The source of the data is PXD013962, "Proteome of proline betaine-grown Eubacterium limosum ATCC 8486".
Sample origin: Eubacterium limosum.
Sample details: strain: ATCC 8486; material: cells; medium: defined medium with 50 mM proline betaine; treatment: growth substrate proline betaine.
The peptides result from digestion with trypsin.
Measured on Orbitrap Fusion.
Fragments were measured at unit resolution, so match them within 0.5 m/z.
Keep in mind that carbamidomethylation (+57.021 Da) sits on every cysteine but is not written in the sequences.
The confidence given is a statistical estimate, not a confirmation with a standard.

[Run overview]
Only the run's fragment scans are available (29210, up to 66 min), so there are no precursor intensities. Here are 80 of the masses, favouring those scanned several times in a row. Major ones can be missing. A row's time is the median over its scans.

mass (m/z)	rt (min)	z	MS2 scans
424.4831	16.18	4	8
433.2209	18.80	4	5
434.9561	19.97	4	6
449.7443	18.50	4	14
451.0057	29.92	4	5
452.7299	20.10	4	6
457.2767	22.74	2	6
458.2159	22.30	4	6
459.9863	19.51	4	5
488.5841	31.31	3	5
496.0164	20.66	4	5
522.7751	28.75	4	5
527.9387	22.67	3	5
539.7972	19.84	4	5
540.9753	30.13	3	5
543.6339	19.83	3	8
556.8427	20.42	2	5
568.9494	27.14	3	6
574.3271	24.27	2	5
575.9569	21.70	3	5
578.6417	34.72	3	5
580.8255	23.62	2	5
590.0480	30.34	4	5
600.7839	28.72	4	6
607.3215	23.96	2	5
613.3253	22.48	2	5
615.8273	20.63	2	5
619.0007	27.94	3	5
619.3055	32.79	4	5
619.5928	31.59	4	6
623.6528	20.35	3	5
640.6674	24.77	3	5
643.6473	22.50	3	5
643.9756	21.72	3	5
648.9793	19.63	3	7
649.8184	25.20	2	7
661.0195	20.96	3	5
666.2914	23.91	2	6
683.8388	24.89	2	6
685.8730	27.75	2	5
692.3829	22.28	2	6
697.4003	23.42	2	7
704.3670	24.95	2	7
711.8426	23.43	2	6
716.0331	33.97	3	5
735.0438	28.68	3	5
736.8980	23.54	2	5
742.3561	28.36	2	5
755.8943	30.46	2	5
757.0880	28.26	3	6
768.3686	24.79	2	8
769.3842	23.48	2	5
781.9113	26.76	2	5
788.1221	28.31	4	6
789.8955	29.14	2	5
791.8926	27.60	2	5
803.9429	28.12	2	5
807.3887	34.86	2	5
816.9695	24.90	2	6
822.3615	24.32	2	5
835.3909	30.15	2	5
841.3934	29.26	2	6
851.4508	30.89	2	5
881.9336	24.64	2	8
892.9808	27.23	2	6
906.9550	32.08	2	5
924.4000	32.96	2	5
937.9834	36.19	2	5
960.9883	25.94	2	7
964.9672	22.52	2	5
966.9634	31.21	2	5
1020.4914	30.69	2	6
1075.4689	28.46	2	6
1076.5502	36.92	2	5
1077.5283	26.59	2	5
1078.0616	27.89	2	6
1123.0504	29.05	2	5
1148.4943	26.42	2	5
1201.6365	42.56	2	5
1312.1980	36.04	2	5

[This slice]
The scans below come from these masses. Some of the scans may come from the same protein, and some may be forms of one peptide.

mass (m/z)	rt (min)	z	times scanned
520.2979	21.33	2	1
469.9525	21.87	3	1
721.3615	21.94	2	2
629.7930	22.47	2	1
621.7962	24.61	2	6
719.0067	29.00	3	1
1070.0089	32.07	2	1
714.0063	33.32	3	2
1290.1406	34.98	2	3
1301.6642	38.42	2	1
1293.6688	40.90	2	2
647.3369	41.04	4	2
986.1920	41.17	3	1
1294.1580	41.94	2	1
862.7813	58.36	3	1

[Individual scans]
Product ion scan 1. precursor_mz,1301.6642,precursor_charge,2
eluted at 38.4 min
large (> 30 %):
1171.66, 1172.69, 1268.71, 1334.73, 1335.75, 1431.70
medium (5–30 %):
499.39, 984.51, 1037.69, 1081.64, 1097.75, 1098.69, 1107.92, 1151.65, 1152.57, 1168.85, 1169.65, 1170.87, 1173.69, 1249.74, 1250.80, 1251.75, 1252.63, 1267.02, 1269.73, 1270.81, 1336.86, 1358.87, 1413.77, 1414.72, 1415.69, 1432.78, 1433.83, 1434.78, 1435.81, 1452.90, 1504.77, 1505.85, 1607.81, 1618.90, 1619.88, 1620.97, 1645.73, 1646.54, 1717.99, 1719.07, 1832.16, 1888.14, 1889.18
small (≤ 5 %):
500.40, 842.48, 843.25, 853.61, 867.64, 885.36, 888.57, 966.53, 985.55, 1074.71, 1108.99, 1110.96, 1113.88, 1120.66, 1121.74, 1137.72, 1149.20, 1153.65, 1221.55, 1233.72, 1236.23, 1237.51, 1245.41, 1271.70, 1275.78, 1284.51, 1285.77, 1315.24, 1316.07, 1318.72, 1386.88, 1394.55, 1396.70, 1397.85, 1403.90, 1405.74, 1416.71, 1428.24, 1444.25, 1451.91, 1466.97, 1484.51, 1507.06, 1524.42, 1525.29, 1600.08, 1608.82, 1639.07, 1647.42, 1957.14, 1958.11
Candidate: AADALSWGLVNAVYPADELM[Oxidation]PAALK [near certain]
Annotated peaks:
ion	m/z
y(5)	499.39
y(5)+i	500.40
b(9)-H2O	867.64
y(8)	888.57
b(10)-H2O	966.53
b(10)	984.51
y(19)²⁺	1037.69
y(10)	1074.71
b(11)-NH3	1081.64
b(11)	1098.69
y(21)²⁺	1137.72
b(12)-H2O	1151.65
b(12)-NH3	1152.57
b(12)	1169.65
y(11)	1171.66
y(11)+i	1172.69
b(13)-H2O	1250.80
b(13)-NH3	1251.75
b(13)-NH3+i	1252.63
b(13)	1268.71
b(13)+i	1269.73
y(12)	1334.73
y(12)+i	1335.75
b(14)-H2O	1413.77
b(14)-NH3	1414.72
b(14)-NH3+i	1415.69
b(14)	1431.70
b(14)+i	1432.78
y(13)	1433.83
y(13)+i	1434.78
y(14)	1504.77
y(15)	1618.90
y(15)+i	1619.88
y(16)	1717.99
y(16)+i	1719.07
y(18)	1888.14
y(18)+i	1889.18
b(19)	1957.14
b(19)+i	1958.11

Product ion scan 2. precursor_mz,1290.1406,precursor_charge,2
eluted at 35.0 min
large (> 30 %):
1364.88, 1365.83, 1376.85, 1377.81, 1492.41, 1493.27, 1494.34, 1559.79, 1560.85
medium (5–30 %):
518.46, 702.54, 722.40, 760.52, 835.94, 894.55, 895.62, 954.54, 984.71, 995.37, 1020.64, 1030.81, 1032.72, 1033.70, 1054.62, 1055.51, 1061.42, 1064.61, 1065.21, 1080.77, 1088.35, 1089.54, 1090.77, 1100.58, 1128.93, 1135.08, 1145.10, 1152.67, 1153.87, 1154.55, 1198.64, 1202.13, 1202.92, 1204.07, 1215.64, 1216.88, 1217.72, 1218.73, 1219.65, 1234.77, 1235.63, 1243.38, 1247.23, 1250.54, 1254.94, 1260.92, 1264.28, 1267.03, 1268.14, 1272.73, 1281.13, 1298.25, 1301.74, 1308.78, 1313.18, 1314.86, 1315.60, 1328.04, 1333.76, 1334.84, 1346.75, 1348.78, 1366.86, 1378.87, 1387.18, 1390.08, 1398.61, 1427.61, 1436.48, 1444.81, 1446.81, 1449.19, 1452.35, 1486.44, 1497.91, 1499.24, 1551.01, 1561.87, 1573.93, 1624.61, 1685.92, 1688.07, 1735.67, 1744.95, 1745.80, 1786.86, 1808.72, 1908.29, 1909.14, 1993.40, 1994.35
Candidate: LASEN[Deamidated]ATFGQPEVGLGITAGFGGTQR [likely]; alternatively LASENATFGQ[Deamidated]PEVGLGITAGFGGTQR [long shot]
Annotated peaks, taking the likeliest candidate:
ion	m/z
y(5)	518.46
y(7)	722.40
y(9)	894.55
y(9)+i	895.62
b(10)	1020.64
y(21)²⁺	1032.72
y(11)	1064.61
b(11)-NH3	1100.58
a(12)	1218.73
y(13)	1234.77
y(13)+i	1235.63
precursor-H2O²⁺	1281.13
y(14)	1333.76
y(14)+i	1334.84
y(15)-H2O	1444.81
b(15)-H2O	1497.91
y(16)	1559.79
b(17)	1685.92
y(17)	1688.07
y(18)	1744.95
y(18)+i	1745.80
b(18)	1786.86

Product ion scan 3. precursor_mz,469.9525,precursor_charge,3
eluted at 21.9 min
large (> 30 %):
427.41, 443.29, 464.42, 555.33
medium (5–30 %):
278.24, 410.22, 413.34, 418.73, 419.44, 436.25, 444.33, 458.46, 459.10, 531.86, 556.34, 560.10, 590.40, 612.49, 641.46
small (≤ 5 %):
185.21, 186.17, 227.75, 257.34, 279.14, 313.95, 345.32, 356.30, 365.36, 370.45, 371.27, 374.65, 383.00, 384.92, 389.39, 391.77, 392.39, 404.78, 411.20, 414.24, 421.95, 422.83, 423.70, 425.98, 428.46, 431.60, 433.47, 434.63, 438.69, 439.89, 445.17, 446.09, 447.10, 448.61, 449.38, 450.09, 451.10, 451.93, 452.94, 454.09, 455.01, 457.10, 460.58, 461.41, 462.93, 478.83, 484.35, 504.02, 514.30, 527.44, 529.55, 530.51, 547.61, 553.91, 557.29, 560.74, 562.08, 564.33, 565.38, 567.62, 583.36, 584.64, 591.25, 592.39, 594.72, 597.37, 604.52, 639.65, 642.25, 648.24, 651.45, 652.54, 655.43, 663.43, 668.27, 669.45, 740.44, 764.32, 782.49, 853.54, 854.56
Candidate: LAGKIANNAPIAVR [near certain]
Annotated peaks:
ion	m/z
b(2)	185.21
b(9)²⁺	427.41
y(4)	458.46
y(5)	555.33
y(5)+i	556.34
y(12)²⁺	612.49
b(9)	853.54

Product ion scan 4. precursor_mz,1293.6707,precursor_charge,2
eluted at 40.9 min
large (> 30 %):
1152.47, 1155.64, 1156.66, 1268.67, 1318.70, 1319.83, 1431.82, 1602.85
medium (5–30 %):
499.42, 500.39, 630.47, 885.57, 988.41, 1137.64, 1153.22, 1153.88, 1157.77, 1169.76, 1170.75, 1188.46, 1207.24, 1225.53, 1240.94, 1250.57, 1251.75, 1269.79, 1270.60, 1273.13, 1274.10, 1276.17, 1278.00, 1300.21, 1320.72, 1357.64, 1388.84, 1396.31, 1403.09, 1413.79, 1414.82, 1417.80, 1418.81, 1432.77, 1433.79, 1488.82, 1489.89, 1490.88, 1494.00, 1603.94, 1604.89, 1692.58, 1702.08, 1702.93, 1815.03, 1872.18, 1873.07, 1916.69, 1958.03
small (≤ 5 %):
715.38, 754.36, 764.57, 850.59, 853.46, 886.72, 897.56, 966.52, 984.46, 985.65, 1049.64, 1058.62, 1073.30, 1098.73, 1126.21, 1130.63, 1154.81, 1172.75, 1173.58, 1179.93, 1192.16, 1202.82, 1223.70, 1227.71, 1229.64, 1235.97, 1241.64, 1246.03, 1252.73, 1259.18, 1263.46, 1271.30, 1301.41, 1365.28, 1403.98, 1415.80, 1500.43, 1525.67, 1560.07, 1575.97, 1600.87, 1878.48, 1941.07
Against scan 1, the neutral mass is about 15.99 Da lighter. The peaks in common include scan 1's b(10), b(11), b(12), b(13), b(14) and y(5). Shifted by that mass: that scan's y(10) to 1058.62, y(11) to 1155.64, y(12) to 1318.70, y(13) to 1417.80, y(14) to 1488.82.
Candidate: AADALSWGLVNAVYPADELMPAALK [near certain]
Annotated peaks:
ion	m/z
y(5)	499.42
y(5)+i	500.39
y(6)	630.47
b(7)	715.38
b(8)-H2O	754.36
b(9)	885.57
b(9)+i	886.72
b(10)-H2O	966.52
b(10)	984.46
y(10)	1058.62
y(20)²⁺	1073.30
b(11)	1098.73
y(11)-H2O	1137.64
y(11)	1155.64
y(11)+i	1156.66
b(12)	1169.76
b(13)	1268.67
b(13)+i	1269.79
y(12)	1318.70
y(12)+i	1319.83
b(14)-H2O	1413.79
b(14)-NH3	1414.82
b(14)-NH3+i	1415.80
y(13)	1417.80
y(13)+i	1418.81
b(14)	1431.82
b(14)+i	1432.77
y(14)	1488.82
y(14)+i	1489.89
y(15)	1602.85
y(15)+i	1603.94
y(16)	1702.08
y(16)+i	1702.93
y(17)	1815.03
y(18)	1872.18
y(18)+i	1873.07

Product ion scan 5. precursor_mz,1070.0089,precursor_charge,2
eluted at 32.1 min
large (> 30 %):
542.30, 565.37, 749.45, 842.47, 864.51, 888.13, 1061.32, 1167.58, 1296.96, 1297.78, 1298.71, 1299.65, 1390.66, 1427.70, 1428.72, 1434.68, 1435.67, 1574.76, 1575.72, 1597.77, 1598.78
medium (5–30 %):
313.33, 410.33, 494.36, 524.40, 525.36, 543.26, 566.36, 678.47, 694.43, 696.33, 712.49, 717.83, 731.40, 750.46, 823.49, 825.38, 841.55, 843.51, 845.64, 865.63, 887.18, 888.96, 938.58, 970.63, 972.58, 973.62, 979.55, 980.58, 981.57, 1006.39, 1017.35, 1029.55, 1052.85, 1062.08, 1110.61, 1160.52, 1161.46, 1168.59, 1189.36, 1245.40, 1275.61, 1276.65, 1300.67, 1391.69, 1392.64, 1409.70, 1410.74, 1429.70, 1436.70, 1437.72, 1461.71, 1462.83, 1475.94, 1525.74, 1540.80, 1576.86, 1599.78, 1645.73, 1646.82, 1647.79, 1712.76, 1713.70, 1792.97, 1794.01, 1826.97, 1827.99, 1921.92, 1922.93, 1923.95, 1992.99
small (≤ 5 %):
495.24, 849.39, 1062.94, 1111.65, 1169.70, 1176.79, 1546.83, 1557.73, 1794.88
Candidate: KAINDGLEMGMDDAIAFEAK [near certain]
Annotated peaks:
ion	m/z
b(3)	313.33
b(4)-NH3	410.33
y(4)	494.36
y(4)+i	495.24
b(5)-H2O	524.40
b(5)-NH3	525.36
b(5)	542.30
b(5)+i	543.26
y(5)	565.37
y(5)+i	566.36
y(6)	678.47
b(7)-H2O	694.43
b(7)	712.49
y(7)	749.45
y(7)+i	750.46
b(8)-H2O	823.49
b(8)	841.55
y(8)	864.51
y(8)+i	865.63
y(18)²⁺	970.63
b(9)	972.58
b(9)+i	973.62
y(9)	979.55
y(9)+i	980.58
b(10)	1029.55
precursor-H2O²⁺	1061.32
y(10)	1110.61
y(10)+i	1111.65
b(11)	1160.52
b(11)+i	1161.46
y(11)	1167.58
y(11)+i	1168.59
b(12)	1275.61
b(12)+i	1276.65
b(13)	1390.66
b(13)+i	1391.69
y(13)-H2O	1409.70
y(13)	1427.70
b(14)	1461.71
b(14)+i	1462.83
y(14)	1540.80
a(15)	1546.83
b(15)-NH3	1557.73
b(15)	1574.76
b(15)+i	1575.72
y(15)	1597.77
y(15)+i	1598.78
b(16)	1645.73
b(16)+i	1646.82
y(16)	1712.76
y(16)+i	1713.70
b(17)	1792.97
b(17)+i	1794.01
y(17)	1826.97
y(17)+i	1827.99
b(18)	1921.92

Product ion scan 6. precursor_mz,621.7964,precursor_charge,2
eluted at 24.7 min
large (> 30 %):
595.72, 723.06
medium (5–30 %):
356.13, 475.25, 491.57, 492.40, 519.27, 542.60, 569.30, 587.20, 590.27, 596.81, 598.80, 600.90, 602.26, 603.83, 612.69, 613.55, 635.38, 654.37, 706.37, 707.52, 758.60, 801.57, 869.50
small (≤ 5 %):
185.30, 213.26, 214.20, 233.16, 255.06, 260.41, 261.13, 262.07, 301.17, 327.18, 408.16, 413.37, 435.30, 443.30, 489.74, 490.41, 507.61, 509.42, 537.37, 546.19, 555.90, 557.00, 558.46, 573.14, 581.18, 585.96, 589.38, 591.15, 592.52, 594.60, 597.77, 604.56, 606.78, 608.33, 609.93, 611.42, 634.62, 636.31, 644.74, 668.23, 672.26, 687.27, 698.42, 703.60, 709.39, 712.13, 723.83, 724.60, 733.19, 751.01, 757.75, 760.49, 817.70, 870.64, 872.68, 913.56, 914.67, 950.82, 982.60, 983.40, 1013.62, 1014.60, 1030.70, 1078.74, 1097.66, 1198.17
Candidate: EMLYACTNIK [near certain]
Annotated peaks:
ion	m/z
b(2)	261.13
y(7)²⁺	435.30
y(4)	475.25
a(4)	509.42
b(4)-H2O	519.27
b(4)	537.37
b(5)-H2O	590.27
b(5)-H2O+i	591.15
b(5)	608.33
precursor-H2O²⁺	612.69
y(5)	635.38
y(5)+i	636.31
y(6)	706.37
y(6)+i	707.52
y(7)	869.50
y(7)+i	870.64
y(8)	982.60

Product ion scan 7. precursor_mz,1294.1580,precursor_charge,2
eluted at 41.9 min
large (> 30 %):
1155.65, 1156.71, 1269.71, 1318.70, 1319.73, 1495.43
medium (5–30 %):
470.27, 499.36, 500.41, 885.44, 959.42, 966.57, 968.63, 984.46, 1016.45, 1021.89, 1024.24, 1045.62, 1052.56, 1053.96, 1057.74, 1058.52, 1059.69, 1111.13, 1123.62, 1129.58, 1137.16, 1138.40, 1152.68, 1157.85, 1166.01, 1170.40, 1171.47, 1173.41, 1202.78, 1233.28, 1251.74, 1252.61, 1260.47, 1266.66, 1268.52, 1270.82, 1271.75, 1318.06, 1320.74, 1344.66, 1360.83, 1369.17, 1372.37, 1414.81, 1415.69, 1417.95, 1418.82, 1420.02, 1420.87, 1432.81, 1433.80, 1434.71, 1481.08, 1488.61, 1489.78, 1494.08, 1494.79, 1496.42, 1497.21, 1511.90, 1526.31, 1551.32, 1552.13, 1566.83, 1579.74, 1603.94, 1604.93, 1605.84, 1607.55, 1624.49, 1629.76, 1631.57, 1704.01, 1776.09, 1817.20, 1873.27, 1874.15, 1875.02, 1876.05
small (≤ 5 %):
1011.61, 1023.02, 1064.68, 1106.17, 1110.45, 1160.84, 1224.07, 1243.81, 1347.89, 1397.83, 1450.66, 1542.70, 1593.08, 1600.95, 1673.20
Against scan 4, the neutral mass is about 0.97 Da heavier. Recurring here: that scan's b(9), b(10), y(5), y(11), y(12) and y(13).
Candidate: AADALSWGLVN[Deamidated]AVYPADELMPAALK [very likely]
Annotated peaks:
ion	m/z
y(5)	499.36
b(9)	885.44
b(10)-H2O	966.57
b(10)	984.46
b(12)-H2O	1152.68
y(11)	1155.65
y(11)+i	1156.71
b(13)-H2O	1251.74
b(13)-H2O+i	1252.61
b(13)	1269.71
b(13)+i	1270.82
y(12)	1318.70
y(12)+i	1319.73
b(14)-H2O	1414.81
y(13)	1417.95
y(13)+i	1418.82
b(14)	1432.81
b(14)+i	1433.80
b(16)	1600.95
y(15)	1603.94
y(15)+i	1604.93

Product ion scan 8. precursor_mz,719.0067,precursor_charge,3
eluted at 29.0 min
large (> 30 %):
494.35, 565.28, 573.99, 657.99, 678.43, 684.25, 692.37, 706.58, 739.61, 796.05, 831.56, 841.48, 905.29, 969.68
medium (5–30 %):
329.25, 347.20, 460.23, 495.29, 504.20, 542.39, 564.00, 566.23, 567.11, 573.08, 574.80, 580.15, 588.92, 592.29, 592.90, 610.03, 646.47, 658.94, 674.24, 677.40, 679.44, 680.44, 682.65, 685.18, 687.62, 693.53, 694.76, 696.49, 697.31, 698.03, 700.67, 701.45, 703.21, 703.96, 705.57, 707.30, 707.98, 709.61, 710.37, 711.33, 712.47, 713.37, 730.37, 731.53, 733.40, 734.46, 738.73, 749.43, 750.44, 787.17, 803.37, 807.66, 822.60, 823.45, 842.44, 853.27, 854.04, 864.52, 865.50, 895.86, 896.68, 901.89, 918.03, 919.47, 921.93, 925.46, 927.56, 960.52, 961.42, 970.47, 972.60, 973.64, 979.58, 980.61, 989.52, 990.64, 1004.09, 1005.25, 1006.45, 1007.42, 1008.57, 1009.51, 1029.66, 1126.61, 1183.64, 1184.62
Compared with scan 5, this peptide measures about 16.00 Da heavier. The peaks in common include that scan's b(9), b(10), y(4), y(5), y(6), y(7), y(8) and y(9). Moved by the same mass: scan 5's y(10) to 1126.61, y(11) to 1183.64.
Candidate: KAINDGLEMGM[Oxidation]DDAIAFEAK [near certain]
Annotated peaks:
ion	m/z
y(3)-H2O	329.25
y(3)	347.20
y(4)	494.35
y(4)+i	495.29
b(5)	542.39
y(10)²⁺	564.00
y(5)	565.28
y(5)+i	566.23
b(11)²⁺	588.92
y(11)²⁺	592.29
b(12)²⁺	646.47
y(12)²⁺	657.99
y(6)	678.43
y(6)+i	679.44
b(13)²⁺	703.96
b(7)	712.47
b(7)+i	713.37
b(14)²⁺	739.61
y(7)	749.43
b(15)²⁺	796.05
y(15)²⁺	807.66
b(16)²⁺	831.56
b(8)	841.48
b(8)+i	842.44
y(8)	864.52
y(8)+i	865.50
b(17)²⁺	905.29
y(17)²⁺	921.93
b(18)²⁺	969.68
b(9)	972.60
b(9)+i	973.64
y(9)	979.58
y(9)+i	980.61
b(19)²⁺ or y(19)-H2O²⁺	1005.25
b(10)	1029.66
y(10)	1126.61
y(11)	1183.64
y(11)+i	1184.62

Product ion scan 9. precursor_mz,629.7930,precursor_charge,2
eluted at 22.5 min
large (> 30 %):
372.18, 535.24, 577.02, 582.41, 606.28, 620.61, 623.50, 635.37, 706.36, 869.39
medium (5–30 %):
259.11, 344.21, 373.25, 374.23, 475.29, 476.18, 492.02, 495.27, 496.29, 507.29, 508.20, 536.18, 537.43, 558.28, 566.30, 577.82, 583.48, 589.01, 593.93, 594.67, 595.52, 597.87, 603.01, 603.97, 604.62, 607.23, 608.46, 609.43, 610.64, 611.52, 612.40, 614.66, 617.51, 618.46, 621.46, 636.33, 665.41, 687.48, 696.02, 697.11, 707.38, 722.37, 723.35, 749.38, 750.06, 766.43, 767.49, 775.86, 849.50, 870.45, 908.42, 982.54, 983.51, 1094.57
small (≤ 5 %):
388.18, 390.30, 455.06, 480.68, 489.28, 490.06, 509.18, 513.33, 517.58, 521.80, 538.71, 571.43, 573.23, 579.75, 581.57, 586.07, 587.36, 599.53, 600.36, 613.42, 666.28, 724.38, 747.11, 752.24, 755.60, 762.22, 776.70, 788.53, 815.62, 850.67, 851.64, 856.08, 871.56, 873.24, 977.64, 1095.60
Compared with scan 6, this peptide measures about 15.99 Da heavier. Recurring here: that scan's y(4), y(5), y(6), y(7) and y(8).
Candidate: EM[Oxidation]LYACTNIK [near certain]
Annotated peaks:
ion	m/z
b(2)-H2O	259.11
b(3)-H2O	372.18
b(3)-H2O+i	373.25
y(3)	374.23
b(3)	390.30
y(4)	475.29
y(4)+i	476.18
y(8)²⁺	492.02
b(4)-H2O	535.24
b(4)-H2O+i	536.18
b(5)-H2O	606.28
b(5)-H2O+i	607.23
precursor-H2O²⁺	620.61
y(5)	635.37
y(5)+i	636.33
y(6)	706.36
y(6)+i	707.38
y(7)	869.39
y(7)+i	870.45
y(8)	982.54
y(8)+i	983.51
b(9)-H2O	1094.57

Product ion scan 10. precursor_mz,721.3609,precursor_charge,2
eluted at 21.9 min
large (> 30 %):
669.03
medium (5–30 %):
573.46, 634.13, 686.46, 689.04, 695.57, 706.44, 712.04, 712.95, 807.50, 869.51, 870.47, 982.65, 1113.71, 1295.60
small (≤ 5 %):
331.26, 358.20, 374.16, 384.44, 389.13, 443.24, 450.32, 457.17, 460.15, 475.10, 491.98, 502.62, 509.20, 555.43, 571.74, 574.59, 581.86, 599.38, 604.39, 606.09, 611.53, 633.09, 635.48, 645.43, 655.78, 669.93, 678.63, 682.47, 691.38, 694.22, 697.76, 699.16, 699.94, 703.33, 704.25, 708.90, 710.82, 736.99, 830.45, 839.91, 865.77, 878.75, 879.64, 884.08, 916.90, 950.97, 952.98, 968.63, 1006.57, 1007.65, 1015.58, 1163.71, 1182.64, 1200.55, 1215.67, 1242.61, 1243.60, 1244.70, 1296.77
Relative to scan 6, the neutral mass is about 199.13 Da heavier. Shared peaks include scan 6's y(6), y(7) and y(8). Shifted by that mass: scan 6's b(5) to 807.50 (b(7) here).
Candidate: AKEMLYACTNIK [near certain]
Annotated peaks:
ion	m/z
b(5)	573.46
b(5)+i	574.59
y(6)	706.44
precursor-H2O²⁺	712.04
b(7)	807.50
y(7)	869.51
y(8)	982.65
y(9)	1113.71
y(10)	1242.61
y(10)+i	1243.60
b(11)	1295.60
b(11)+i	1296.77

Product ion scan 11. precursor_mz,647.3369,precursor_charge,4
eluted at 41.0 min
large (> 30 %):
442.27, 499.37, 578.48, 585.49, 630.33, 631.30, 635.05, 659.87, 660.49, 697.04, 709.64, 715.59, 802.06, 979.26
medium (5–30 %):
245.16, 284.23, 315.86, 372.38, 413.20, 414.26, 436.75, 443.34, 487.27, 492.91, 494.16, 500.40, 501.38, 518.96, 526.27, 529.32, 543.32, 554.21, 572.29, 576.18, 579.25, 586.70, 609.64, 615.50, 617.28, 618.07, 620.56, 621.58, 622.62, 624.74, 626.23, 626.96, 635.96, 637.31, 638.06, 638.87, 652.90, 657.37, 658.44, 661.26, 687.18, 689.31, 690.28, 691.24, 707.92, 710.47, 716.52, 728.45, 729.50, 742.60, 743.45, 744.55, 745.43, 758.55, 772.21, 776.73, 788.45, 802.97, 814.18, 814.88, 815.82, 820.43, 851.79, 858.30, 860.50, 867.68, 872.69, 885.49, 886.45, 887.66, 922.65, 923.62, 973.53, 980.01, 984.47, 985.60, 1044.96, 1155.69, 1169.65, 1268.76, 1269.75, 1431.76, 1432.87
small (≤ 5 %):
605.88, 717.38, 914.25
The same neutral mass as scan 4, at another charge and at about the same time. The peaks in common include that scan's b(9), b(10), b(12), b(13), b(14), y(5), y(6) and y(11).
Candidate: AADALSWGLVNAVYPADELMPAALK [near certain]
Annotated peaks:
ion	m/z
y(6)²⁺	315.86
y(7)²⁺	372.38
y(8)²⁺	436.75
b(5)	442.27
b(5)+i	443.34
b(10)²⁺	492.91
y(5)	499.37
y(5)+i	500.40
b(6)	529.32
y(11)²⁺	578.48
b(12)²⁺	585.49
y(6)	630.33
y(6)+i	631.30
b(13)²⁺	635.05
y(12)²⁺	659.87
y(13)²⁺	709.64
y(7)	743.45
y(15)²⁺	802.06
y(16)²⁺	851.79
b(9)	885.49
b(18)²⁺	922.65
b(19)²⁺	979.26
b(10)	984.47
b(10)+i	985.60
b(20)²⁺	1044.96
y(11)	1155.69
b(12)	1169.65
b(13)	1268.76
b(13)+i	1269.75
b(14)	1431.76

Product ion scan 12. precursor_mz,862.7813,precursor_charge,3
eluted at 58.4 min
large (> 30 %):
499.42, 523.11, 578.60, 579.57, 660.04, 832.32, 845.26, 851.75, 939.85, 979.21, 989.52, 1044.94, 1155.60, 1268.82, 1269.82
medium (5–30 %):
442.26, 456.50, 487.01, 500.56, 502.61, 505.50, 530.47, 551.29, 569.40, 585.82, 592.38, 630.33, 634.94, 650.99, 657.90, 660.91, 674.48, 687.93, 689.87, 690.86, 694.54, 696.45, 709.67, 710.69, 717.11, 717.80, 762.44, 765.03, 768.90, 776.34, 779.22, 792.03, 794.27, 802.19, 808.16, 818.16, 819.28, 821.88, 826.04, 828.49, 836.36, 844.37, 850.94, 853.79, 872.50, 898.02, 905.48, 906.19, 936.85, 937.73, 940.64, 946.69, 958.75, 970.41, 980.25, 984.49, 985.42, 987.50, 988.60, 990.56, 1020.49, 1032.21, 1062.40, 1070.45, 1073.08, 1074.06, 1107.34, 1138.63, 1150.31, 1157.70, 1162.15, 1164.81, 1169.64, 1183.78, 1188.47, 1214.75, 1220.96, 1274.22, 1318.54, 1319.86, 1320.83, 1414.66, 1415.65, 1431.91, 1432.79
The same neutral mass as scan 11, at another charge, but 17 min later. The peaks in common include that scan's y(5), y(6), y(11), y(11)²⁺, y(12)²⁺, y(13)²⁺, y(15)²⁺ and y(16)²⁺.
Candidate: AADALSWGLVNAVYPADELMPAALK [near certain]
Annotated peaks:
ion	m/z
b(5)	442.26
y(5)	499.42
y(11)²⁺	578.60
y(6)	630.33
b(13)²⁺	634.94
y(12)²⁺	660.04
y(13)²⁺	709.67
b(15)²⁺	765.03
y(15)²⁺	802.19
y(16)²⁺	851.75
y(8)	872.50
y(18)²⁺	936.85
b(19)²⁺	979.21
b(10)	984.49
y(9)	987.50
y(9)+i	988.60
b(20)²⁺	1044.94
y(20)²⁺	1073.08
y(11)	1155.60
b(12)	1169.64
b(24)²⁺	1220.96
b(13)	1268.82
b(14)	1431.91
b(14)+i	1432.79

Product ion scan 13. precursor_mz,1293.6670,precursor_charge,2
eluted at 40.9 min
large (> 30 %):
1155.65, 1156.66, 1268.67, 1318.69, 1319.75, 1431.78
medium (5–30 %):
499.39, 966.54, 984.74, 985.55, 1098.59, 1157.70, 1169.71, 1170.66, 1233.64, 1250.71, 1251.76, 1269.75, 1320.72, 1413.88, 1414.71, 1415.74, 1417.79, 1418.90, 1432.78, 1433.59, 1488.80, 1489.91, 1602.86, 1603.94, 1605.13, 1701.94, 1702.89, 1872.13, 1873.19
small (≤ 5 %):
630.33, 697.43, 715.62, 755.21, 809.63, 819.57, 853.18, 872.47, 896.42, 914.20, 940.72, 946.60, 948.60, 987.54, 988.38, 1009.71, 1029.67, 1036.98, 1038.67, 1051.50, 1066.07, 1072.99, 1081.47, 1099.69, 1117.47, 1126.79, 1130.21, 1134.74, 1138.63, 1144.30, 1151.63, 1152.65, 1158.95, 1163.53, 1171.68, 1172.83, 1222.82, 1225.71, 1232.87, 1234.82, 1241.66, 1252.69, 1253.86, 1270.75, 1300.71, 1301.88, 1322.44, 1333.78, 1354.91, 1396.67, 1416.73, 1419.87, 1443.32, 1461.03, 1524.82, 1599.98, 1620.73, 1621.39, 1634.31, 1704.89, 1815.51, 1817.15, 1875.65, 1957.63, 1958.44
The same neutral mass as scan 11, at another charge and at about the same time. Shared peaks include scan 11's b(12), b(13), b(14), y(5), y(6) and y(11).
Candidate: AADALSWGLVNAVYPADELMPAALK [near certain]
Annotated peaks:
ion	m/z
y(5)	499.39
y(6)	630.33
b(7)-H2O	697.43
y(8)	872.47
b(10)-H2O	966.54
y(9)	987.54
y(19)²⁺	1029.67
b(11)	1098.59
b(11)+i	1099.69
y(11)-NH3	1138.63
b(12)-H2O	1151.63
b(12)-NH3	1152.65
y(11)	1155.65
y(11)+i	1156.66
b(12)	1169.71
b(12)+i	1170.66
b(13)-H2O	1250.71
b(13)-NH3	1251.76
b(13)-NH3+i	1252.69
b(13)	1268.67
b(13)+i	1269.75
y(12)-H2O	1300.71
y(12)-H2O+i	1301.88
y(12)	1318.69
y(12)+i	1319.75
b(14)-H2O	1413.88
y(13)	1417.79
y(13)+i	1418.90
b(14)	1431.78
b(14)+i	1432.78
y(14)	1488.80
y(14)+i	1489.91
y(15)	1602.86
y(15)+i	1603.94
y(16)	1701.94
y(16)+i	1702.89
y(18)	1872.13
y(18)+i	1873.19

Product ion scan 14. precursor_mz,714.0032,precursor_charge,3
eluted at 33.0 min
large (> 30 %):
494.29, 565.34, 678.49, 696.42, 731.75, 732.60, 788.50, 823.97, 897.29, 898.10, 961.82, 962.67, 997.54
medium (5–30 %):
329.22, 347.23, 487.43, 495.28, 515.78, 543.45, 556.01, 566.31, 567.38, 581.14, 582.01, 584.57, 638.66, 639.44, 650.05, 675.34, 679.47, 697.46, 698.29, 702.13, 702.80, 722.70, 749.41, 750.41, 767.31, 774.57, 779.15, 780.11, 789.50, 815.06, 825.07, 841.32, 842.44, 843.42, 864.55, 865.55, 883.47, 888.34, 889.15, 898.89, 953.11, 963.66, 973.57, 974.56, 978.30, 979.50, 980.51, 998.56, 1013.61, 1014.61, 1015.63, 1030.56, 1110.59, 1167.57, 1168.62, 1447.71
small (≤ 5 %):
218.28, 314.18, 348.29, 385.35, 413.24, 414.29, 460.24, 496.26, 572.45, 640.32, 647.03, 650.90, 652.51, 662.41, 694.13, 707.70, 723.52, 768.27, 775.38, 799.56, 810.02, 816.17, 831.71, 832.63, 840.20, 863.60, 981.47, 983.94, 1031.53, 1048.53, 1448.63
Against scan 5, the neutral mass is about 0.98 Da heavier. The peaks in common include that scan's y(4), y(5), y(6), y(7), y(8), y(9), y(10) and y(11).
Candidate: KAIN[Deamidated]DGLEMGMDDAIAFEAK [likely]
Annotated peaks:
ion	m/z
y(2)	218.28
y(3)-H2O	329.22
y(3)	347.23
y(4)	494.29
y(4)+i	495.28
b(10)²⁺	515.78
b(5)	543.45
y(10)²⁺	556.01
y(5)	565.34
y(5)+i	566.31
b(11)²⁺	581.14
y(11)²⁺	584.57
b(12)²⁺	638.66
y(12)²⁺	650.05
y(6)	678.49
y(6)+i	679.47
b(13)²⁺	696.42
b(14)²⁺	731.75
y(7)	749.41
y(7)+i	750.41
b(15)²⁺	788.50
y(15)²⁺	799.56
b(16)-H2O²⁺	815.06
b(16)²⁺	823.97
b(8)	842.44
b(8)+i	843.42
y(8)	864.55
y(8)+i	865.55
b(17)-H2O²⁺	888.34
b(17)²⁺	897.29
b(18)²⁺	961.82
b(9)	973.57
b(9)+i	974.56
y(9)	979.50
y(9)+i	980.51
b(19)²⁺	997.54
b(10)	1030.56
b(10)+i	1031.53
y(10)	1110.59
y(11)	1167.57
y(11)+i	1168.62

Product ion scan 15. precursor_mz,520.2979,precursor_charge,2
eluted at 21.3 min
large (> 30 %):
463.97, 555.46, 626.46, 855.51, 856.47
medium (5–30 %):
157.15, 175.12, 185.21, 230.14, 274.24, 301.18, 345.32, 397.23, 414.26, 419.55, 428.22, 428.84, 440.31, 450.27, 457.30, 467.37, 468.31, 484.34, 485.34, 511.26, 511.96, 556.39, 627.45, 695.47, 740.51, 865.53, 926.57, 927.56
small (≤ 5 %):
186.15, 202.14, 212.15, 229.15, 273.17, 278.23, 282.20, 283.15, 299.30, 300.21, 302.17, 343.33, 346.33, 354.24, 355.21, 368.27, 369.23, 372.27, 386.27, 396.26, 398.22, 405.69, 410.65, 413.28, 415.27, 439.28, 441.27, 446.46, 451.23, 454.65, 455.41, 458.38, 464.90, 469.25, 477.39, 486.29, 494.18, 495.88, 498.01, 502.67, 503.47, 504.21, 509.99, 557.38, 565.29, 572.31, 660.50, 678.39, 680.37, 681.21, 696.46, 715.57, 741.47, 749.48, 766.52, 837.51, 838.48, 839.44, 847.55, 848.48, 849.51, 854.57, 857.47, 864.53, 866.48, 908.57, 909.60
Compared with scan 3, this peptide measures about 368.25 Da lighter. The peaks in common include scan 3's b(2), y(4) and y(5). Shifted by that mass, divided by the ion's charge: scan 3's b(9) to 485.34 (b(5) here), y(12)²⁺ to 428.22 (y(8)²⁺ here).
Candidate: IAN[Deamidated]NAPIAVR [likely]; alternatively IANN[Deamidated]APIAVR [long shot]
Annotated peaks, taking the likeliest candidate:
ion	m/z
y(1)	175.12
b(2)	185.21
y(2)	274.24
y(5)²⁺	278.23
b(3)-NH3	283.15
b(3)	300.21
y(3)	345.32
a(4)	386.27
b(4)-NH3	397.23
b(4)-NH3+i	398.22
b(4)	414.26
b(4)+i	415.27
y(8)²⁺	428.22
y(4)-H2O	440.31
y(4)-H2O+i	441.27
a(5)	457.30
y(4)	458.38
y(9)²⁺	463.97
b(5)-H2O	467.37
b(5)-NH3	468.31
b(5)-NH3+i	469.25
b(5)	485.34
b(5)+i	486.29
precursor-H2O²⁺	511.26
y(5)	555.46
y(5)+i	556.39
y(6)	626.46
y(6)+i	627.45
b(7)	695.47
b(7)+i	696.46
y(7)	740.51
y(7)+i	741.47
y(8)-NH3	838.48
y(8)-NH3+i	839.44
b(9)-H2O	847.55
b(9)-NH3	848.48
b(9)-NH3+i	849.51
y(8)	855.51
y(8)+i	856.47
b(9)	865.53
b(9)+i	866.48
y(9)	926.57
y(9)+i	927.56

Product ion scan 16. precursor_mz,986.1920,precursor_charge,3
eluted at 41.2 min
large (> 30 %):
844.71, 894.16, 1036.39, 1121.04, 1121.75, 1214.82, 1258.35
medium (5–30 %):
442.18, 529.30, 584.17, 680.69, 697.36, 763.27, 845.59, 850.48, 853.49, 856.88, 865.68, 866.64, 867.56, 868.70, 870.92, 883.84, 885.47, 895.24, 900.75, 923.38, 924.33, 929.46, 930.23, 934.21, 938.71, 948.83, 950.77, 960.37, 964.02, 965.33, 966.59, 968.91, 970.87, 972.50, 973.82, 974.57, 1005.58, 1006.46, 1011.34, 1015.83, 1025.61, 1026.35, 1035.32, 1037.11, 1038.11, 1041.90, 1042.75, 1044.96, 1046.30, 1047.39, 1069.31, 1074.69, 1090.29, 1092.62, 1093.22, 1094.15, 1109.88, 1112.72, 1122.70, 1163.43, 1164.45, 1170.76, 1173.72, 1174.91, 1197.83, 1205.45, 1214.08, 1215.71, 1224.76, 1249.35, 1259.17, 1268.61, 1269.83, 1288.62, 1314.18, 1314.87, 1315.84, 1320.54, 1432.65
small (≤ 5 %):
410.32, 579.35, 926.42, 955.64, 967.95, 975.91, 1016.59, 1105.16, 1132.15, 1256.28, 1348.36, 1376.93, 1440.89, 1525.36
Candidate: AADALSWGLVNAVYPADELMPAALKLAGK picked at isotope +1 [toss-up]; alternatively AADALSWGLVN[Deamidated]AVYPADELMPAALKLAGK [long shot]
Annotated peaks, taking the likeliest candidate:
ion	m/z
b(5)	442.18
b(6)	529.30
b(7)-H2O	697.36
y(15)²⁺	763.27
y(16)²⁺	844.71
b(9)-H2O	867.56
b(9)	885.47
y(17)²⁺	894.16
y(27)³⁺	938.71
b(10)-H2O	966.59
y(20)²⁺	1036.39
b(20)²⁺	1044.96
y(21)²⁺	1092.62
y(11)	1112.72
y(22)²⁺	1121.04
b(23)²⁺	1164.45
y(23)²⁺	1214.08
y(12)-NH3	1224.76
b(13)	1268.61
y(25)²⁺	1314.18
b(27)²⁺	1376.93

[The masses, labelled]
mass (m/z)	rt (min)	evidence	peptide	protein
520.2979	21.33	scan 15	IAN[Deamidated]NAPIAVR (site uncertain)	short-chain-enoyl-CoA hydratase (A0AAC9QRI4)
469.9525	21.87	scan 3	LAGKIANNAPIAVR	short-chain-enoyl-CoA hydratase (A0AAC9QRI4)
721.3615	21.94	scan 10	AKEMLYACTNIK	short-chain-enoyl-CoA hydratase (A0AAC9QRI4)
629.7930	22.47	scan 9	EM[Oxidation]LYACTNIK	short-chain-enoyl-CoA hydratase (A0AAC9QRI4)
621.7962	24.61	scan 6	EMLYACTNIK	short-chain-enoyl-CoA hydratase (A0AAC9QRI4)
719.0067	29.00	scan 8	KAINDGLEMGM[Oxidation]DDAIAFEAK	short-chain-enoyl-CoA hydratase (A0AAC9QRI4)
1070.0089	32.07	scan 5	KAINDGLEMGMDDAIAFEAK	short-chain-enoyl-CoA hydratase (A0AAC9QRI4)
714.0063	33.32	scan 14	KAIN[Deamidated]DGLEMGMDDAIAFEAK (uncertain)	short-chain-enoyl-CoA hydratase (A0AAC9QRI4), if the peptide is right
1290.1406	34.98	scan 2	LASEN[Deamidated]ATFGQPEVGLGITAGFGGTQR (uncertain)	short-chain-enoyl-CoA hydratase (A0AAC9QRI4), if the peptide is right
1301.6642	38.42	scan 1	AADALSWGLVNAVYPADELM[Oxidation]PAALK	short-chain-enoyl-CoA hydratase (A0AAC9QRI4)
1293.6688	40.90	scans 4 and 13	AADALSWGLVNAVYPADELMPAALK	short-chain-enoyl-CoA hydratase (A0AAC9QRI4)
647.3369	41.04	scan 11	AADALSWGLVNAVYPADELMPAALK	short-chain-enoyl-CoA hydratase (A0AAC9QRI4)
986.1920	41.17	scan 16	AADALSWGLVNAVYPADELMPAALKLAGK picked at isotope +1 (uncertain)	short-chain-enoyl-CoA hydratase (A0AAC9QRI4)
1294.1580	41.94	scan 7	AADALSWGLVN[Deamidated]AVYPADELMPAALK	short-chain-enoyl-CoA hydratase (A0AAC9QRI4)
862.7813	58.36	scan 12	AADALSWGLVNAVYPADELMPAALK	short-chain-enoyl-CoA hydratase (A0AAC9QRI4)

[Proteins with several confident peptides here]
- Scans 1, 3, 4, 5, 6, 7, 8, 9, 10, 11, 12, 13, 15 and 16: 7 peptides of short-chain-enoyl-CoA hydratase (B2M23_01190, A0AAC9QRI4). These scans cover residues 155-205 and 209-228 of its 258 residues. Scans 2 and 14 may belong here too.